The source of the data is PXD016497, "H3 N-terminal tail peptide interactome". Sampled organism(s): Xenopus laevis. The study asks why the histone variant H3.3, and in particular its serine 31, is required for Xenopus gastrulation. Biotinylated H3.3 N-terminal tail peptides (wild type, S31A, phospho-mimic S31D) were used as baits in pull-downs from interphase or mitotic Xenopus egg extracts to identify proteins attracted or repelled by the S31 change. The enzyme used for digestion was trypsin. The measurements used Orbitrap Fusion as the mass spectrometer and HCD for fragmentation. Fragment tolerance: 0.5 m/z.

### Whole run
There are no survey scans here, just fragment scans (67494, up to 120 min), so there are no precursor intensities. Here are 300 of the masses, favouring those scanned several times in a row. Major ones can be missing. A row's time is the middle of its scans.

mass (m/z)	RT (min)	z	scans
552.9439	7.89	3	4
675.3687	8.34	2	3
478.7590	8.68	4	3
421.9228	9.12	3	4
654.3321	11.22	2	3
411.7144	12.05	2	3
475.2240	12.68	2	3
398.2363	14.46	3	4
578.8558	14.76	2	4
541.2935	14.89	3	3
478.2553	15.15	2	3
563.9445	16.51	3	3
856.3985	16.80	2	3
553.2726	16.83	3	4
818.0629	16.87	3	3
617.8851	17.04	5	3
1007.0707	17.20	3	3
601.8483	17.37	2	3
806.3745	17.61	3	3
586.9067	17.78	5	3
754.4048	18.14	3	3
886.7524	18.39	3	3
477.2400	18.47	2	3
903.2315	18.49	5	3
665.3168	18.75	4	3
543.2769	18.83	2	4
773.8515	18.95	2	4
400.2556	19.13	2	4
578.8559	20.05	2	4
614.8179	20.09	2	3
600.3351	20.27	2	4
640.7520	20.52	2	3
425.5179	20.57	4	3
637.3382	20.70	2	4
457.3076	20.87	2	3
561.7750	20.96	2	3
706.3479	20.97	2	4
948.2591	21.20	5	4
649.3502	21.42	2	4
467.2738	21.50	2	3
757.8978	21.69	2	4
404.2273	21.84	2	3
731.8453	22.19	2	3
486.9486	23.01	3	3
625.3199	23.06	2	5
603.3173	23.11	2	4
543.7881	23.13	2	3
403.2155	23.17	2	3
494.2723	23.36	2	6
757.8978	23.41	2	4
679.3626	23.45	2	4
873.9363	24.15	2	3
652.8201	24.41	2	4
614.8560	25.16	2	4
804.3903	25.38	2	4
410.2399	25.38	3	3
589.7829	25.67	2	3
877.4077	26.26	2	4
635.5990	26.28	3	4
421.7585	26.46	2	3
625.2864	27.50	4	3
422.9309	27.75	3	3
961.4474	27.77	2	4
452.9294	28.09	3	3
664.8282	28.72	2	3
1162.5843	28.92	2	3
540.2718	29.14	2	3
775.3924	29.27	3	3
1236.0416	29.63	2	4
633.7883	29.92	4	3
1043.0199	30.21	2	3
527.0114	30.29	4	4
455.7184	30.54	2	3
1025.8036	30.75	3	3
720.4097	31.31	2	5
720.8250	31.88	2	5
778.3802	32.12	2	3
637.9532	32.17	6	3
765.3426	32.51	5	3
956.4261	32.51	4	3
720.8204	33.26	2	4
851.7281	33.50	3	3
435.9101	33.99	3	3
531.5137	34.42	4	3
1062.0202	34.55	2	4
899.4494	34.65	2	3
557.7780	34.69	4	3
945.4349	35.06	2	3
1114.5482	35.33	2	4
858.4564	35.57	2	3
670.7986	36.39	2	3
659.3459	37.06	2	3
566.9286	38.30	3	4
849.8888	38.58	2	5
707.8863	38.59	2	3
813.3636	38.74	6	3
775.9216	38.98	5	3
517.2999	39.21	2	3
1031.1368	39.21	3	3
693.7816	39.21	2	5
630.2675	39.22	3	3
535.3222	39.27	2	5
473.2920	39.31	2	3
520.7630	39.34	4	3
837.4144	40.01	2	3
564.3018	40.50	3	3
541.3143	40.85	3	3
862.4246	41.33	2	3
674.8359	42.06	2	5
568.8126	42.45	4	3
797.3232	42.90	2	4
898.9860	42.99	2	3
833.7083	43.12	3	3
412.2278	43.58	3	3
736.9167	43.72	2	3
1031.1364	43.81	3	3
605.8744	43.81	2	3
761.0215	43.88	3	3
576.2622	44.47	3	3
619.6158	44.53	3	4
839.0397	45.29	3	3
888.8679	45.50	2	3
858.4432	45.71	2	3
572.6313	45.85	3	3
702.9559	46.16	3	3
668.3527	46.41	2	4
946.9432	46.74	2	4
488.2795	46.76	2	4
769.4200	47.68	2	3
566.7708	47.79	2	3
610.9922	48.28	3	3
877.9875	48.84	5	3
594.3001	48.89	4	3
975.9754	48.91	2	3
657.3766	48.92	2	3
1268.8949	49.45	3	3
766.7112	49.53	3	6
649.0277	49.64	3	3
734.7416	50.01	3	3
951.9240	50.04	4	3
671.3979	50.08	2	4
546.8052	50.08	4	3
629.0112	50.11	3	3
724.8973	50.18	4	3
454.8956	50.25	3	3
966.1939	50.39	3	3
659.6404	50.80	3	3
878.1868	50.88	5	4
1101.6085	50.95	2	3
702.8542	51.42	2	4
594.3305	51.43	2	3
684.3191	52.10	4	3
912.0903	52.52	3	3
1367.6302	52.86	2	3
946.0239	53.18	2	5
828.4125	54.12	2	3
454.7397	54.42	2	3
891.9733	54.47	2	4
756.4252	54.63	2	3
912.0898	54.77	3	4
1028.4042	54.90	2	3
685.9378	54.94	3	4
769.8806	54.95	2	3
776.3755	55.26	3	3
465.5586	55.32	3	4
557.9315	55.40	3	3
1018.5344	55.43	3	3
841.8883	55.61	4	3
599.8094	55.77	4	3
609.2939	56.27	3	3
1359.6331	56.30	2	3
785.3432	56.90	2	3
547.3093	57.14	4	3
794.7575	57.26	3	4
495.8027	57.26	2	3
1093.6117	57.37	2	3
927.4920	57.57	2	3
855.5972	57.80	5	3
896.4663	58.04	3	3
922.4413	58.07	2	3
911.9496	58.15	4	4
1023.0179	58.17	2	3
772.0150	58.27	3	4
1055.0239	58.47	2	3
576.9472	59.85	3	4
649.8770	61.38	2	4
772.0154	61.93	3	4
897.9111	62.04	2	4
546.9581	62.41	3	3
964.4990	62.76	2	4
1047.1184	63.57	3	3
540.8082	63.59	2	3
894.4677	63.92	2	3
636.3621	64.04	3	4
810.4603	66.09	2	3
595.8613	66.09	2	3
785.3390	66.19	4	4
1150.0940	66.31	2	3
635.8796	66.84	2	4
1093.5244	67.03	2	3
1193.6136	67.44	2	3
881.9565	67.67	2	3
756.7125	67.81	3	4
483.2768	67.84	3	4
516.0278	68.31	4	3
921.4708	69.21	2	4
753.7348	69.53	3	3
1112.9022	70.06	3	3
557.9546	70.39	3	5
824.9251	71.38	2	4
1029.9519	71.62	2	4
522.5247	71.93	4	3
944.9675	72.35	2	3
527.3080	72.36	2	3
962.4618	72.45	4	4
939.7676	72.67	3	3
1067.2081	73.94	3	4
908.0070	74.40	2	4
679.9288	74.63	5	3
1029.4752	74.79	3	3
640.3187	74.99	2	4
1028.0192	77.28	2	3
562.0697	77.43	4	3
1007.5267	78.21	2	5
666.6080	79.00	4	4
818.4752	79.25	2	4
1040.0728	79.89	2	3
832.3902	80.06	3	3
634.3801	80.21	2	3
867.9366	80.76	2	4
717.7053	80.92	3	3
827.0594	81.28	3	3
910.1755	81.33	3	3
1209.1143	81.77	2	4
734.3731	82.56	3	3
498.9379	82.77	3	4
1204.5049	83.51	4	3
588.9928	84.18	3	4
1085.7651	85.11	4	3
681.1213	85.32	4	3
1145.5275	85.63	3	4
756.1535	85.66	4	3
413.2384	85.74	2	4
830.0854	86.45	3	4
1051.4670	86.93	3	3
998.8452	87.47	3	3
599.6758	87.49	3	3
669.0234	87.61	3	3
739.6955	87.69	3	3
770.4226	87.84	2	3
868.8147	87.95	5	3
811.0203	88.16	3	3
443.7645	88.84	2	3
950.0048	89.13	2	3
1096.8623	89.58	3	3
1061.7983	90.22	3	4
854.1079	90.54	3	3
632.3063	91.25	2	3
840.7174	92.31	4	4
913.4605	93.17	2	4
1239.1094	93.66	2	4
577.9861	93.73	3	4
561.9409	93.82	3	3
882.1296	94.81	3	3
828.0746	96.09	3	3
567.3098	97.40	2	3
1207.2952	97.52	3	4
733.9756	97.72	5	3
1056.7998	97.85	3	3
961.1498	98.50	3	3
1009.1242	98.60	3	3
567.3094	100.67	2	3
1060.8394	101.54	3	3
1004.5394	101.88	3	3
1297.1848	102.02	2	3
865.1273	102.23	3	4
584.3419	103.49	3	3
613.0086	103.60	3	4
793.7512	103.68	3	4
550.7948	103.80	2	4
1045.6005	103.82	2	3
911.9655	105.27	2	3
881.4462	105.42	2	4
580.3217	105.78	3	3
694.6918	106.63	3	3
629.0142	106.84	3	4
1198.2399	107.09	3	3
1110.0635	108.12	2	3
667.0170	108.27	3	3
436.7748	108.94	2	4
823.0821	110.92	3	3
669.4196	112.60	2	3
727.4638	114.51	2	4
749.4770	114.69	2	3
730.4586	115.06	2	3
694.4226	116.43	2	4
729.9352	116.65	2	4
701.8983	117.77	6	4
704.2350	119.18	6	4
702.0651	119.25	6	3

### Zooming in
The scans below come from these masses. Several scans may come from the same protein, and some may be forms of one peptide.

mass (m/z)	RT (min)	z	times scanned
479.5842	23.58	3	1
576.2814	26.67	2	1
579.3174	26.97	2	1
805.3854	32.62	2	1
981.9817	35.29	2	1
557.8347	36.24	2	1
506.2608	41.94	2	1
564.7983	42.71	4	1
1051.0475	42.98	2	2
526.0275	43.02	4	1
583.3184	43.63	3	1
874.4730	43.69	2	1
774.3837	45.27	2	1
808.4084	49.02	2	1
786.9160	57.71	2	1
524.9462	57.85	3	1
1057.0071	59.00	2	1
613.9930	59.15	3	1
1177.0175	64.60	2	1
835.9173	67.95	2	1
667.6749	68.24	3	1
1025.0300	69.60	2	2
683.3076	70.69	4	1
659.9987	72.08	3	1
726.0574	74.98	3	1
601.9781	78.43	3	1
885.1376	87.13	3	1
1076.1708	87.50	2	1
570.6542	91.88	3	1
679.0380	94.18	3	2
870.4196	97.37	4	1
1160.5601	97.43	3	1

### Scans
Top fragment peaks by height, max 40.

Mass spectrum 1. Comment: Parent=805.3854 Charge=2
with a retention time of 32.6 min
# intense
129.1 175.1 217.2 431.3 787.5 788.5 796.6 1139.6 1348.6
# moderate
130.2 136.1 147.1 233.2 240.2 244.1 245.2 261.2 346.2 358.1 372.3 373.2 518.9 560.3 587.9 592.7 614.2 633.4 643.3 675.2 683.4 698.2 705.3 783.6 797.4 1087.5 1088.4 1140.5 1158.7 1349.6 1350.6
Assignment: no confident match

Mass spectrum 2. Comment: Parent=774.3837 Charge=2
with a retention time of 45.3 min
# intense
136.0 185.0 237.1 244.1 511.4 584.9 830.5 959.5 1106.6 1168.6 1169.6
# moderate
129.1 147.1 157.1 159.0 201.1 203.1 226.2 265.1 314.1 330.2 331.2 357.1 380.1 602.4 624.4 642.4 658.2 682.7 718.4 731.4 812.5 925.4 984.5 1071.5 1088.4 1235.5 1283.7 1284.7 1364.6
Assignment: TYDPSGDSTLPAVPK (very high)
Protein: Nucleolar protein 58 (nop58.L, Q0P3Q8)
Explained peaks:
y1 147.1
y2 244.1
y5 511.4
y6 624.4
y8 812.5
y10 984.5
y11 1071.5
y12 1168.6
y12^2 584.9
y13 1283.7
y13^2 642.4
b2 265.1
b3 380.1
y1-18 129.1
y2-18 226.2
a2 237.1
immonium Y 136.0
y12 isotope 1169.6
y13 isotope 1284.7

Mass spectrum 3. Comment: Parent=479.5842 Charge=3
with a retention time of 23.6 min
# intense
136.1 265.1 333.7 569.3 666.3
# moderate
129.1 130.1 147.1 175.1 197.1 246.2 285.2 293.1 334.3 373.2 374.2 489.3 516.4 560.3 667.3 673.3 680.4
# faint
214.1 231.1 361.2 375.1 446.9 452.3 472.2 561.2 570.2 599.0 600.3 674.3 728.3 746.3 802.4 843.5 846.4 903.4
Assignment: QLYETELADARK (very high)
Protein: Lamin-B3 (lmnb3.L, P10999)
Explained peaks:
y1 147.1
y3 374.2
y4 489.3
y5 560.3
y6 673.3
y7 802.4
y8 903.4
y8^2 452.3
y1-18 129.1
y2-18 285.2
y4-17 472.2
b6-18 746.3
a2 214.1
immonium Y 136.1
y3 isotope 375.1
y5 isotope 561.2
y6 isotope 674.3

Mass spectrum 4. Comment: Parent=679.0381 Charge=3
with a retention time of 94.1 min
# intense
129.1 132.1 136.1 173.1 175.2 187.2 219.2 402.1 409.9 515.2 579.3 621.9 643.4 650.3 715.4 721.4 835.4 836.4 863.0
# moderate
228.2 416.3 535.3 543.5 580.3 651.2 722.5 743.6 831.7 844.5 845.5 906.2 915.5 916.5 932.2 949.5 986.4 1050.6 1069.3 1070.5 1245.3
Assignment: MSLKEALAAATINAAYALGR (very high)
Protein: Probable imidazolonepropionase (amdhd1, Q561L6)
Explained peaks:
y1 175.2
y3^2 173.1
y4 416.3
y5 579.3
y6 650.3
y7 721.4
y8 835.4
b2 219.2
b8 844.5
b9 915.5
b10 986.4
b11-17 1070.5
b11-18^2 535.3
immonium Y 136.1
y5 isotope 580.3
y6 isotope 651.2
y8 isotope 836.4

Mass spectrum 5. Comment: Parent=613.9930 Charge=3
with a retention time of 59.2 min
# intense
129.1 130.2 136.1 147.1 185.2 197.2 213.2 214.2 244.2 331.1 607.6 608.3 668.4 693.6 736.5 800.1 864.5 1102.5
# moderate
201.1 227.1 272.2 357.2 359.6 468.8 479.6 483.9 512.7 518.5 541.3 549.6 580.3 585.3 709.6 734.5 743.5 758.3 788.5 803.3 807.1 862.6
Assignment: QLLVNGLTHQLSEMEK (very high)
Protein: Ufm1-specific protease 2 (ufsp2, Q3B8N0)
Explained peaks:
y1 147.1
y6 736.5
y7 864.5
y9 1102.5
y12^2 693.6
y13^2 743.5
y14^2 800.1
y1-18 129.1
y13-18^2 734.5
a2 214.2

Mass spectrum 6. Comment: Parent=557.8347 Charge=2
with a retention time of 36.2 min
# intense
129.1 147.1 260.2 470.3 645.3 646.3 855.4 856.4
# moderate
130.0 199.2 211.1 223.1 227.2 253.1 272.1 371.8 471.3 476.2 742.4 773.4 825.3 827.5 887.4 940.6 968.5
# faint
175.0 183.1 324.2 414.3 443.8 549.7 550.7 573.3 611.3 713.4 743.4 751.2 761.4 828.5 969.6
Assignment: KVEAWQLLK (moderate); RKSPVASEIK (very low)
More than one sequence is compatible with the scan.
Protein: Extracellular calcium-sensing receptor (casr.S, A0A1L8H5K9), if the peptide is right
Explained peaks under the best match:
y1 147.1
y2 260.2
y7 887.4
b6 742.4
b6^2 371.8
b7 855.4
b8 968.5
y1-18 129.1
b2-17 211.1
a8 940.6
b6 isotope 743.4

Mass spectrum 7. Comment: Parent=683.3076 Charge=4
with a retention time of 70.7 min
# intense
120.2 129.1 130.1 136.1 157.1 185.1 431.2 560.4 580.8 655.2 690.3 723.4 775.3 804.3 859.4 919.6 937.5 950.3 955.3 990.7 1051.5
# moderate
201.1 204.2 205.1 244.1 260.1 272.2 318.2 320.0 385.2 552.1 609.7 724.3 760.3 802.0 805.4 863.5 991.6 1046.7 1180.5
Assignment: NGFGFVEFDDHRDADDAVYELNGK (very high)
Protein: RRM domain-containing protein (XELAEV_18039959mg, A0A974H8E8)
Explained peaks:
y2 204.2
y3 318.2
y4 431.2
y5 560.4
y6 723.4
y12^2 655.2
y14^2 802.0
y15^2 859.4
y17^2 990.7
b14^2 804.3
b16^2 919.6
b17^2 955.3
y1-18 129.1
b13-17^2 or b13-18^2 760.3
immonium F 120.2
immonium Y 136.1
y6 isotope 724.3

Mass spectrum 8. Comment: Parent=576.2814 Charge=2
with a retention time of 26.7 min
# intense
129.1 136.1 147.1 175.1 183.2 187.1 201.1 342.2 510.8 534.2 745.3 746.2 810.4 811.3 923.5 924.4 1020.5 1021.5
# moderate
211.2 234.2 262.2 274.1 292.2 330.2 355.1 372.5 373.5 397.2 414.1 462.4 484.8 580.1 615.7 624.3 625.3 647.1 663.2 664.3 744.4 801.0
Assignment: MPLFEHYSK (very high)
Protein: Cytosol aminopeptidase (lap3.L, Q6NU90)
Explained peaks:
y1 147.1
y2 234.2
y3 397.2
y4 534.2
y5 663.2
y6 810.4
y7 923.5
y7^2 462.4
y8 1020.5
y8^2 510.8
b3 342.2
y1-18 129.1
b2-18 211.2
a2 201.1
immonium Y 136.1
y7 isotope 924.4

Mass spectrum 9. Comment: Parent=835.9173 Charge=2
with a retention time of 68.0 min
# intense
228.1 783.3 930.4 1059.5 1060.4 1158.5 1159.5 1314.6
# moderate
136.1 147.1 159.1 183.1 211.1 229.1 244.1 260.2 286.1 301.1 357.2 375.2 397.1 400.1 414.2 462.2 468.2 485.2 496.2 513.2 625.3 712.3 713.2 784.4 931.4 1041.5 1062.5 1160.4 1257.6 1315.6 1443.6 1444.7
Assignment: LNEGVVEFASYSDLK (very high)
Protein: a variant or close relative of RRM domain-containing protein (XELAEV_18039959mg, A0A974H8E8)
Explained peaks:
y1 147.1
y2 260.2
y3 375.2
y4 462.2
y5 625.3
y6 712.3
y7 783.3
y8 930.4
y9 1059.5
y10 1158.5
y11 1257.6
y12 1314.6
y13 1443.6
b2 228.1
b3 357.2
b4 414.2
b5 513.2
y9-18 1041.5
b2-17 211.1
b4-17 397.1
b5-17 496.2
a5 485.2
immonium Y 136.1
y6 isotope 713.2
y7 isotope 784.4
y8 isotope 931.4
y9 isotope 1060.4
y10 isotope 1159.5
y12 isotope 1315.6
y13 isotope 1444.7

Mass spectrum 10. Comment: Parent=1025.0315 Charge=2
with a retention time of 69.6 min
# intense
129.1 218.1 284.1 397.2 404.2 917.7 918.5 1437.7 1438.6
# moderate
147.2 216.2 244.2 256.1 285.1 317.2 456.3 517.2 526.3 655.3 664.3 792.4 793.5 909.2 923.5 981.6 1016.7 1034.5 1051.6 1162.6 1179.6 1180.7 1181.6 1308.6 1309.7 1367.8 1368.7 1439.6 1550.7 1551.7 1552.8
Assignment: SKPWIEEQQMGAFLSVAK (very high)
Protein: Cytosol aminopeptidase (lap3.L, Q6NU90)
Explained peaks:
y1 147.2
y2 218.1
y3 317.2
y4 404.2
y5 517.2
y6 664.3
y8 792.4
y9 923.5
y10 1051.6
y10^2 526.3
y11 1179.6
y12 1308.6
y12^2 655.3
y13 1437.7
y14 1550.7
y16^2 917.7
y17^2 981.6
b2 216.2
y1-18 129.1
y10-17 1034.5
y11-17 1162.6
y8 isotope 793.5
y14 isotope 1551.7

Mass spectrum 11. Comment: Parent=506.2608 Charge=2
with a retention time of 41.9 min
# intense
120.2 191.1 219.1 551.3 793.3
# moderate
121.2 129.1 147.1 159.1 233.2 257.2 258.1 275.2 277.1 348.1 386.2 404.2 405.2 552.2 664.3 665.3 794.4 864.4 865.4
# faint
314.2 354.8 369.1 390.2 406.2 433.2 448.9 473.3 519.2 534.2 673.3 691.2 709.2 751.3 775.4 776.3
Assignment: FAEIFEQK (very high)
Protein: Cytosol aminopeptidase (lap3.L, Q6NU90)
Explained peaks:
y1 147.1
y2 275.2
y3 404.2
y4 551.3
y5 664.3
y6 793.3
y7 864.4
b2 219.1
b3 348.1
b7 865.4
y1-18 129.1
y2-18 257.2
y2-17 258.1
y3-18 386.2
y4-17 534.2
y6-18 775.4
y6-17 776.3
a2 191.1
y4 isotope 552.2
y5 isotope 665.3
y6 isotope 794.4

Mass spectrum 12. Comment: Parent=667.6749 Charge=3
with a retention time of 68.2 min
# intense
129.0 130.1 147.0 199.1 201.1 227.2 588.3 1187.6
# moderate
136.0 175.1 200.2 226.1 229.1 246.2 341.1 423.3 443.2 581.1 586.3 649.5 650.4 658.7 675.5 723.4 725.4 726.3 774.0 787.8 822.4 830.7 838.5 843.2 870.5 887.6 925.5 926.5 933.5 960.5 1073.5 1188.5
Assignment: LLNNTEEDFSLHGWVVK (very high)
Protein: Lamin-B3 (lmnb3.L, P10999)
Explained peaks:
y1 147.0
y2 246.2
y5 588.3
y6 725.4
y7 838.5
y8 925.5
y10 1187.6
y11^2 658.7
y12^2 723.4
y13^2 774.0
y14^2 830.7
b2 227.2
b3 341.1
y1-18 129.0
y2-17 229.1
a2 199.1
y14-17^2 or y14-18^2 822.4
y8 isotope 926.5
y10 isotope 1188.5

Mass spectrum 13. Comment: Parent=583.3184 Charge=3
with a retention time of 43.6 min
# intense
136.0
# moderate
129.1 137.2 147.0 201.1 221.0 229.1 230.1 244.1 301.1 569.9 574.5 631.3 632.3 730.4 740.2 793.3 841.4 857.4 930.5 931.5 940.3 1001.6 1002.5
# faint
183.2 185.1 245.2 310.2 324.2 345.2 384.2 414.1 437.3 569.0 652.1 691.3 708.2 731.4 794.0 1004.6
Assignment: YGLIYHASLVGQTTPK (very high)
Protein: Nucleolar protein 58 (nop58.L, Q0P3Q8)
Explained peaks:
y1 147.0
y2 244.1
y3 345.2
y6 631.3
y7 730.4
y9 930.5
y10 1001.6
y11^2 569.9
y13^2 708.2
b2 221.0
b12^2 652.1
y1-18 129.1
immonium Y 136.0
y7 isotope 731.4
y10 isotope 1002.5

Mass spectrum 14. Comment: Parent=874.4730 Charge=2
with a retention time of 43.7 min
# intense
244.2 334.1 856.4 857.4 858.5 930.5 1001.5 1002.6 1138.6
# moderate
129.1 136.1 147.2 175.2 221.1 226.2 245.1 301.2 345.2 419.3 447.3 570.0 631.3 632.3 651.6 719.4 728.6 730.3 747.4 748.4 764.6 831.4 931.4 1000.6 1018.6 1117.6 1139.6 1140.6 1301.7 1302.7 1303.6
The same neutral mass as scan 13, in a different charge state and at about the same time. Shared peaks include that scan's y1, y2, y3, y6, y7, y9, y10 and y11^2.
Assignment: YGLIYHASLVGQTTPK (very high)
Protein: Nucleolar protein 58 (nop58.L, Q0P3Q8)
Explained peaks:
y1 147.2
y2 244.2
y3 345.2
y6 631.3
y7 730.3
y9 930.5
y10 1001.5
y11 1138.6
y11^2 570.0
y12 1301.7
y14^2 764.6
b2 221.1
b3 334.1
b4 447.3
b6 747.4
b9 1018.6
b10 1117.6
b12 1302.7
y1-18 129.1
y2-18 226.2
b9-18 1000.6
a4 419.3
a6 719.4
y12^2 or b12^2 651.6
y9 isotope 931.4
y10 isotope 1002.6
y11 isotope 1139.6
b12 isotope 1303.6

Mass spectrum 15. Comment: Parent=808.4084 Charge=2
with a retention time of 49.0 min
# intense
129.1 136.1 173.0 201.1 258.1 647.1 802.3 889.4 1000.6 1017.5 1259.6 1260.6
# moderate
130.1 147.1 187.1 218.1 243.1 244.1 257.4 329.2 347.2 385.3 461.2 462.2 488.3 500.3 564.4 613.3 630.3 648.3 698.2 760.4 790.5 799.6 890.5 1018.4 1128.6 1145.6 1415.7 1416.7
Assignment: SIGVNQQEIWNEAK (very high)
Protein: Cytosol aminopeptidase (lap3.L, Q6NU90)
Explained peaks:
y1 147.1
y2 218.1
y3 347.2
y4 461.2
y5 647.1
y6 760.4
y7 889.4
y8 1017.5
y9 1145.6
y10 1259.6
y12 1415.7
b2 201.1
b3 258.1
y1-18 129.1
y8-18^2 500.3
y9-17 1128.6
y9-18^2 564.4
a2 173.0
a4 or y3-18 329.2
y10^2 or y5-17 630.3
parent-18^2 799.6
y5 isotope 648.3
y7 isotope 890.5
y8 isotope 1018.4
y10 isotope 1260.6
y12 isotope 1416.7

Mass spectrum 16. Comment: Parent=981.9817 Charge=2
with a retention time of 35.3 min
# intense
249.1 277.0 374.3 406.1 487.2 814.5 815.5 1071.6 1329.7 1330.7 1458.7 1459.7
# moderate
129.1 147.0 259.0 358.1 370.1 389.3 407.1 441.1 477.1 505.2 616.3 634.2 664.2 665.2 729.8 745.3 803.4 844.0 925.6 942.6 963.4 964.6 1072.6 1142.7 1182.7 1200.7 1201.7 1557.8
Assignment: FEEVEEEEQPTEIKVK (very high)
Protein: Nucleolar protein 58 (nop58.L, Q0P3Q8)
Explained peaks:
y1 147.0
y3 374.3
y4 487.2
y7 814.5
y8 942.6
y9 1071.6
y10 1200.7
y11 1329.7
y11^2 665.2
y12 1458.7
y12^2 729.8
y13 1557.8
y14^2 844.0
b2 277.0
b3 406.1
b4 505.2
b5 634.2
y1-18 129.1
y8-17 925.6
b2-18 259.0
b6-18 745.3
a2 249.1
a4 477.1
y5 or b5-18 616.3
b3 isotope 407.1
y7 isotope 815.5
y9 isotope 1072.6
y10 isotope 1201.7
y11 isotope 1330.7
y12 isotope 1459.7

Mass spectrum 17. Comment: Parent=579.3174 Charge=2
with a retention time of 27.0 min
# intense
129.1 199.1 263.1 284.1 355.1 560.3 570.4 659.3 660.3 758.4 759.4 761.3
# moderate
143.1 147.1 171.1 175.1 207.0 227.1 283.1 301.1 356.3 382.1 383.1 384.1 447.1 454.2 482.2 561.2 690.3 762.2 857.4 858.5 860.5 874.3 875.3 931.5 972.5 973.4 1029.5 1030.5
Assignment: QGDVVVINASR (very high)
Protein: Probable imidazolonepropionase (amdhd1, Q561L6)
Explained peaks:
y1 175.1
y4 447.1
y5 560.3
y6 659.3
y7 758.4
y8 857.4
y9 972.5
y10 1029.5
b3 301.1
b3-18 283.1
b3-17 284.1
b4-18 382.1
b4-17 383.1
b5-17 482.2
parent-18^2 570.4
y5 isotope 561.2
y6 isotope 660.3
y8 isotope 858.5
y9 isotope 973.4

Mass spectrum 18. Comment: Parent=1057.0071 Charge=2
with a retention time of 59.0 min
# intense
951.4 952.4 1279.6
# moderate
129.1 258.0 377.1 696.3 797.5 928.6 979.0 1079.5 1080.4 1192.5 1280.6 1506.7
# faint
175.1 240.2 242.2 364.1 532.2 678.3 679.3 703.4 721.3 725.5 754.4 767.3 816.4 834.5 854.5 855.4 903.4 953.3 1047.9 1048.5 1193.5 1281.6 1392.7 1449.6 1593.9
Assignment: GVTFDSGGISLKPSSGMDAMR (very high)
Protein: Cytosol aminopeptidase (lap3.L, Q6NU90)
Explained peaks:
y1 175.1
y3 377.1
y7 767.3
y8 854.5
y9 951.4
y10 1079.5
y11 1192.5
y12 1279.6
y13 1392.7
y14 1449.6
y14^2 725.5
y15 1506.7
y16^2 797.5
y18^2 928.6
y19^2 979.0
b3 258.0
b8 721.3
b9 834.5
b3-18 240.2
b8-18 703.4
b9-18 816.4
b10-18 903.4
a2 129.1
parent-18^2 1047.9
y8 isotope 855.4
y9 isotope 952.4
y10 isotope 1080.4
y11 isotope 1193.5
y12 isotope 1280.6

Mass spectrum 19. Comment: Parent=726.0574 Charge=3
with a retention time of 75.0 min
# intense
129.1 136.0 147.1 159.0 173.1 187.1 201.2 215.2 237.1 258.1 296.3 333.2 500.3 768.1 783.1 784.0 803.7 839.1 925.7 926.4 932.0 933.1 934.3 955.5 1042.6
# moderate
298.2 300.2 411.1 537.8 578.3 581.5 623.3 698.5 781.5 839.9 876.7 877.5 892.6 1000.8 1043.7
Assignment: VTIWAAGAGAVHSPPTDLVWK (high)
Protein: Lamin-B3 (lmnb3.L, P10999)
Explained peaks:
y1 147.1
y2 333.2
y8 955.5
y9 1042.6
y15^2 768.1
y16^2 803.7
y17^2 839.1
y18^2 932.0
b2 201.2
b4 500.3
y1-18 129.1
y10-18^2 581.5
a2 173.1
immonium W 159.0
y9 isotope 1043.7

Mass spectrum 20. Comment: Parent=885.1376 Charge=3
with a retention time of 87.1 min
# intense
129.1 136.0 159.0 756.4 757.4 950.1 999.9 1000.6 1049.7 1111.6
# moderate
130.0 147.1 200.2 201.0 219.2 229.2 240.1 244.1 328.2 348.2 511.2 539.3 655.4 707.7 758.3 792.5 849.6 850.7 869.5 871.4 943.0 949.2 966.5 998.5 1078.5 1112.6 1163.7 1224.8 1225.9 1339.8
Assignment: VDINNVTSLDSGVDIIEIPVKQER (high)
Protein: Uncharacterized protein LOC108708627 (LOC108708627, A0A1L8HIB1)
Explained peaks:
y7 869.5
y8 998.5
y9 1111.6
y10 1224.8
y11 1339.8
y15^2 849.6
y18^2 999.9
y19^2 1049.7
y21^2 1163.7
b3 328.2
b6 655.4
b5-17 539.3
y6 or b7 756.4
y9 isotope 1112.6

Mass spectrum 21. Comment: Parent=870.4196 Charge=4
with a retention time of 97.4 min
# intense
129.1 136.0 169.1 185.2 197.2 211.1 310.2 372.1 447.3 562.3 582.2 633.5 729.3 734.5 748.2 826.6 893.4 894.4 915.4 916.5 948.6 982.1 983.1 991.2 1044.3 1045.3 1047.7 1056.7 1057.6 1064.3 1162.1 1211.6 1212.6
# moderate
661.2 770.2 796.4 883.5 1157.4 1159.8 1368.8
Assignment: SHFIDKETGQEHELIESMPLLEWFANSYK (high)
Protein: Eukaryotic peptide chain release factor subunit 1 (etf1, P35615)
Explained peaks:
y2 310.2
y5 582.2
y6 729.3
y7 915.4
y8 1044.3
y9 1157.4
b3 372.1
b13^2 770.2
b14^2 826.6
b17^2 991.2
b17^3 661.2
b18^2 1056.7
y1-18 129.1
y19-18^2 1159.8
a2 197.2
immonium Y 136.0

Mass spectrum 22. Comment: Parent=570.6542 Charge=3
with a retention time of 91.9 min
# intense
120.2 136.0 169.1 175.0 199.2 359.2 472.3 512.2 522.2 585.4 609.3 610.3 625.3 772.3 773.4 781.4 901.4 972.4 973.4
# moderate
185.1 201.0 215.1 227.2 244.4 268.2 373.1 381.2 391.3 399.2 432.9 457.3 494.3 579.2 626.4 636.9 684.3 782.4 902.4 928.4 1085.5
Assignment: IISPTLLAEYSYALR (very high)
Protein: tRNA (guanine-N(7)-)-methyltransferase (mettl1, Q6NU94)
Explained peaks:
y1 175.0
y3 359.2
y4 522.2
y5 609.3
y6 772.3
y7 901.4
y8 972.4
y9 1085.5
b2 227.2
b5 512.2
b6 625.3
b5-18 494.3
a2 199.2
immonium Y 136.0
y5 isotope 610.3
b6 isotope 626.4
y6 isotope 773.4
y7 isotope 902.4
y8 isotope 973.4

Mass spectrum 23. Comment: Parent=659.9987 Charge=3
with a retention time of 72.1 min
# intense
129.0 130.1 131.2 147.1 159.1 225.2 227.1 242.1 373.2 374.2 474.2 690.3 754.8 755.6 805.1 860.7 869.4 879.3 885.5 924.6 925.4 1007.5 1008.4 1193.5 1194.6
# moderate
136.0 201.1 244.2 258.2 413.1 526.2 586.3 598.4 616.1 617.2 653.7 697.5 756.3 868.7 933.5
Assignment: LQEVDSIWKEFETPEK (very high)
Protein: Nucleolar protein 58 (nop58.L, Q0P3Q8)
Explained peaks:
y1 147.1
y3 373.2
y4 474.2
y7 879.3
y8 1007.5
y9 1193.5
y10^2 653.7
y11^2 697.5
y12^2 754.8
y14^2 869.4
b2 242.1
y1-18 129.0
y2-18 258.2
y5-17 586.3
immonium W 159.1
y8 isotope 1008.4
y9 isotope 1194.6

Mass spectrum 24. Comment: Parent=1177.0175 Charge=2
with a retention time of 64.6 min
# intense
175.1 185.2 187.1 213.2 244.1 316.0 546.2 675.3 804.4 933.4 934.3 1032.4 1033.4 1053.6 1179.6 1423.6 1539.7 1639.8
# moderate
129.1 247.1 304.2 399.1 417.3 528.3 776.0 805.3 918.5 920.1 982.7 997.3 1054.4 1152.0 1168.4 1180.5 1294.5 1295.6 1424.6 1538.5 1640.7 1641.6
Assignment: VIGEEGETDEDFVEEEELER (very high)
Protein: Lamin-B3 (lmnb3.L, P10999)
Explained peaks:
y1 175.1
y2 304.2
y3 417.3
y4 546.2
y5 675.3
y6 804.4
y7 933.4
y8 1032.4
y9 1179.6
y10 1294.5
y11 1423.6
y12 1538.5
y13 1639.8
b2 213.2
b4 399.1
b5 528.3
a2 185.2
y6 isotope 805.3
y7 isotope 934.3
y9 isotope 1180.5
y10 isotope 1295.6
y11 isotope 1424.6
y13 isotope 1640.7

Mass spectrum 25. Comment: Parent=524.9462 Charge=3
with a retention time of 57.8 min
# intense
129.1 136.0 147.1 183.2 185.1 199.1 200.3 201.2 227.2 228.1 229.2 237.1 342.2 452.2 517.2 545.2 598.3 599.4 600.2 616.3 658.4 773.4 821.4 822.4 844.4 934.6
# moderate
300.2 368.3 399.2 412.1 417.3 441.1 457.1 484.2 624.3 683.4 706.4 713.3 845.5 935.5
Assignment: QVTESALADLNNIGK (very high)
Protein: Cytosol aminopeptidase (lap3.L, Q6NU90)
Explained peaks:
y1 147.1
y6 658.4
y7 773.4
y8 844.4
b2 228.1
b6 616.3
y1-18 129.1
y3-17 300.2
b4-17 441.1
b6-18 598.3
b5 or y5 545.2
y8 isotope 845.5

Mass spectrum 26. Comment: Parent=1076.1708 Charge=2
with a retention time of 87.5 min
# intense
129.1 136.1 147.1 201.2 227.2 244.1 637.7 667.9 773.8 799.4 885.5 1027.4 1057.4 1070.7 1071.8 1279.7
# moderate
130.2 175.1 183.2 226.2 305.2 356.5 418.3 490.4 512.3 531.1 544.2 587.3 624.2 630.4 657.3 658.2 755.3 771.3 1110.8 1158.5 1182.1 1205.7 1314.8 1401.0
Assignment: no reliable match

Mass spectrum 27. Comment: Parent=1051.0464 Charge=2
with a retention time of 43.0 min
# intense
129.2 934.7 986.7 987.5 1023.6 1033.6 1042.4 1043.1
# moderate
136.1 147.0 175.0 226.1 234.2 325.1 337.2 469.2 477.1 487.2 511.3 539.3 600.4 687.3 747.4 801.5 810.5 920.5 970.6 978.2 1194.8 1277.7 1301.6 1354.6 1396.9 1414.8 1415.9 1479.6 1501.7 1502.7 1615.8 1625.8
Assignment: KENDLSLAQNQLRDLESK (very high)
Protein: Lamin-B3 (lmnb3.L, P10999)
Explained peaks:
y1 147.0
y2 234.2
y6 747.4
y11 1301.6
y12 1414.8
y13 1501.7
y17^2 986.7
b4 487.2
b5 600.4
b6 687.3
b12 1354.6
b14 1625.8
b16^2 934.7
y1-18 129.2
y8-18 970.6
b4-18 469.2
b17^2 or y17-18^2 978.2
parent-18^2 1042.4
y12 isotope 1415.9
y13 isotope 1502.7

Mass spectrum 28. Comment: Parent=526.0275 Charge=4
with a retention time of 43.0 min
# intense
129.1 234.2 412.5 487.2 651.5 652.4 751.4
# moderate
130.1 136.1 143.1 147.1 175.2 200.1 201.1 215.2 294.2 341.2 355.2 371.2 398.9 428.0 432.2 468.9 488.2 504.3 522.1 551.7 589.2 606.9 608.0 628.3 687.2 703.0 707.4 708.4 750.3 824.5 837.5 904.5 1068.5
The same neutral mass as scan 27, in a different charge state and at about the same time. Shared peaks include scan 27's b4, b6, y1 and y2.
Assignment: KENDLSLAQNQLRDLESK (very high)
Protein: Lamin-B3 (lmnb3.L, P10999)
Explained peaks:
y1 147.1
y2 234.2
y9^2 551.7
y11^2 651.5
y13^2 751.4
b4 487.2
b6 687.2
y1-18 129.1
y10-18^2 606.9
b3-17 355.2
b4 isotope 488.2

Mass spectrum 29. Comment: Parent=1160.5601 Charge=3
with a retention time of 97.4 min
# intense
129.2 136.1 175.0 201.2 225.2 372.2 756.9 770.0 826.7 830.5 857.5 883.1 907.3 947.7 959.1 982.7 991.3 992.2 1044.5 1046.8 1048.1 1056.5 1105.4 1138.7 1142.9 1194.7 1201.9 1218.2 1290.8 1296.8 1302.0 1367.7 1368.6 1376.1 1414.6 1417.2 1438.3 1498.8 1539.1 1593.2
Assignment: SHFIDKETGQEHELIESMPLLEWFANSYK selected as M+1 (high)
Protein: Eukaryotic peptide chain release factor subunit 1 (etf1, P35615)
Explained peaks:
y8 1044.5
y11 1367.7
y12 1498.8
b2 225.2
b3 372.2
b7 857.5
b13^2 770.0
b14^2 826.7
b15^2 883.1
b16^2 947.7
b17^2 991.3
b18^2 1056.5
b19^2 1105.4
b21^2 1218.2
y1-18 129.2
b23^2 or y23^2 1376.1
immonium Y 136.1

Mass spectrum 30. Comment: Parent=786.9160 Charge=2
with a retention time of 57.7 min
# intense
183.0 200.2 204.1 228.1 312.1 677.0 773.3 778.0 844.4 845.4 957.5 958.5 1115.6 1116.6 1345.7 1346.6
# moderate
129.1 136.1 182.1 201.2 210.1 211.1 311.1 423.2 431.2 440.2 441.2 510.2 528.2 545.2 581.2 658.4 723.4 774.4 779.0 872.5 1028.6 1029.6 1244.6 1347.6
The same neutral mass as scan 25, in a different charge state and at about the same time. The peaks in common include that scan's b2, y6, y7 and y8.
Assignment: QVTESALADLNNIGK (very high)
Protein: Cytosol aminopeptidase (lap3.L, Q6NU90)
Explained peaks:
y2 204.1
y4 431.2
y6 658.4
y7 773.3
y8 844.4
y8^2 423.2
y9 957.5
y10 1028.6
y11 1115.6
y12 1244.6
y13 1345.7
b2 228.1
y1-18 129.1
b2-18 210.1
b2-17 211.1
b3-18 311.1
b3-17 312.1
b4-18 440.2
b4-17 441.2
a2 200.2
b5-17 or y5-17 528.2
b5 or y5 545.2
parent-18^2 778.0
y7 isotope 774.4
y9 isotope 958.5
y10 isotope 1029.6
y13 isotope 1346.6

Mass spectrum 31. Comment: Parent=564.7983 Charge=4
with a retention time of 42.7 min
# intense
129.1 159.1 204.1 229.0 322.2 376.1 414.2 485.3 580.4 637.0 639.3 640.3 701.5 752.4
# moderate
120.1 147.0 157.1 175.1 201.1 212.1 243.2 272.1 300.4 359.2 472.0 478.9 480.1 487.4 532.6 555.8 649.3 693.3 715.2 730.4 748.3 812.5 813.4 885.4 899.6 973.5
Assignment: KSIGVNQQEIWNEAKENIR (very high)
Protein: Cytosol aminopeptidase (lap3.L, Q6NU90)
Explained peaks:
y1 175.1
y6 730.4
y8 973.5
y8^2 487.4
y9^2 580.4
y10^2 637.0
y11^2 701.5
b5 485.3
b5^2 243.2
b6^2 300.4
y1-18 157.1
immonium W 159.1

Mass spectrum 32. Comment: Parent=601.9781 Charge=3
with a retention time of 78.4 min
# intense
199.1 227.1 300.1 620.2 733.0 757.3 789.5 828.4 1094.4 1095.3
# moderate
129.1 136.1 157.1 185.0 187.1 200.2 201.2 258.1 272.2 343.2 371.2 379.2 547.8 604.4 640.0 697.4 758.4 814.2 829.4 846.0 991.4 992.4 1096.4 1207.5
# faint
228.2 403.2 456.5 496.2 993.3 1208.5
Assignment: LILADALCYAHSFNPR (very high)
Protein: Cytosol aminopeptidase (lap3.L, Q6NU90)
Explained peaks:
y2 272.2
y5 620.2
y6 757.3
y6^2 379.2
y7 828.4
y8 991.4
y8^2 496.2
y9 1094.4
y9^2 547.8
y10 1207.5
y10^2 604.4
y10^3 403.2
y11^2 640.0
y12^2 697.4
y13^2 733.0
y14^2 789.5
y15^2 846.0
b2 227.1
y1-18 157.1
a2 199.1
immonium Y 136.1
y6 isotope 758.4
y7 isotope 829.4
y8 isotope 992.4
y9 isotope 1095.3
y10 isotope 1208.5

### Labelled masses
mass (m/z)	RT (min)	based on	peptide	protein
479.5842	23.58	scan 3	QLYETELADARK	lmnb3.L
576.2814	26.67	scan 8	MPLFEHYSK	lap3.L
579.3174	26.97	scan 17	QGDVVVINASR	amdhd1
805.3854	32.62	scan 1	not assigned	-
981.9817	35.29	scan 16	FEEVEEEEQPTEIKVK	nop58.L
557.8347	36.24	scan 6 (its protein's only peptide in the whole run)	KVEAWQLLK (uncertain)	casr.S, if the peptide is right (rests on one peptide)
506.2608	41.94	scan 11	FAEIFEQK	lap3.L
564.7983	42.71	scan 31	KSIGVNQQEIWNEAKENIR	lap3.L
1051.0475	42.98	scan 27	KENDLSLAQNQLRDLESK	lmnb3.L
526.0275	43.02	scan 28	KENDLSLAQNQLRDLESK	lmnb3.L
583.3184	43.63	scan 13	YGLIYHASLVGQTTPK	nop58.L
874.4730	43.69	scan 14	YGLIYHASLVGQTTPK	nop58.L
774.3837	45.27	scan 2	TYDPSGDSTLPAVPK	nop58.L
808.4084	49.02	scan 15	SIGVNQQEIWNEAK	lap3.L
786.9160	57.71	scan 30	QVTESALADLNNIGK	lap3.L
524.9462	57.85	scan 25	QVTESALADLNNIGK	lap3.L
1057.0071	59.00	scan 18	GVTFDSGGISLKPSSGMDAMR	lap3.L
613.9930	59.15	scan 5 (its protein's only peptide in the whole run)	QLLVNGLTHQLSEMEK	ufsp2 (rests on one peptide)
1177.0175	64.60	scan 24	VIGEEGETDEDFVEEEELER	lmnb3.L
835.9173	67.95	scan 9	LNEGVVEFASYSDLK	a variant or close relative of RRM domain-containing protein (A0A974H8E8)
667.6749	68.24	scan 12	LLNNTEEDFSLHGWVVK	lmnb3.L
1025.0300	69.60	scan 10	SKPWIEEQQMGAFLSVAK	lap3.L
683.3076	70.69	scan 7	NGFGFVEFDDHRDADDAVYELNGK	RRM domain-containing protein (A0A974H8E8)
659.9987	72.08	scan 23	LQEVDSIWKEFETPEK	nop58.L
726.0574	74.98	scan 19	VTIWAAGAGAVHSPPTDLVWK	lmnb3.L
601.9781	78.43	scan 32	LILADALCYAHSFNPR	lap3.L
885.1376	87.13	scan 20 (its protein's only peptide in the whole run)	VDINNVTSLDSGVDIIEIPVKQER	Uncharacterized protein LOC108708627 (A0A1L8HIB1) (rests on one peptide)
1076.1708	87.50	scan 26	not assigned	-
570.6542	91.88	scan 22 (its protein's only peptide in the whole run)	IISPTLLAEYSYALR	mettl1 (rests on one peptide)
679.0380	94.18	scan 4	MSLKEALAAATINAAYALGR	amdhd1
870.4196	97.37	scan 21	SHFIDKETGQEHELIESMPLLEWFANSYK	etf1
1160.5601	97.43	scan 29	SHFIDKETGQEHELIESMPLLEWFANSYK selected as M+1	etf1

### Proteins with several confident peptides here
- Scans 2, 13, 14, 16 and 23: 4 peptides of Nucleolar protein 58 (nop58.L, Q0P3Q8). These scans cover residues 22-37, 339-354, 428-442 and 446-461 of its 534 residues.
- Scans 3, 12, 19, 24, 27 and 28: 5 peptides of Lamin-B3 (lmnb3.L, P10999). These scans cover residues 78-89, 122-139, 455-471, 496-516 and 547-566 of its 583 residues.
- Scans 4 and 17: 2 peptides of Probable imidazolonepropionase (amdhd1, Q561L6). These scans cover residues 357-376 and 388-398 of its 438 residues.
- Scans 7 and 9: 2 peptides of RRM domain-containing protein (XELAEV_18039959mg, A0A974H8E8) or of its close relatives.
- Scans 8, 10, 11, 15, 18, 25, 30, 31 and 32: 8 peptides of Cytosol aminopeptidase (lap3.L, Q6NU90). These scans cover residues 78-96, 189-196, 210-227, 257-277, 343-358 and 406-429 of its 495 residues.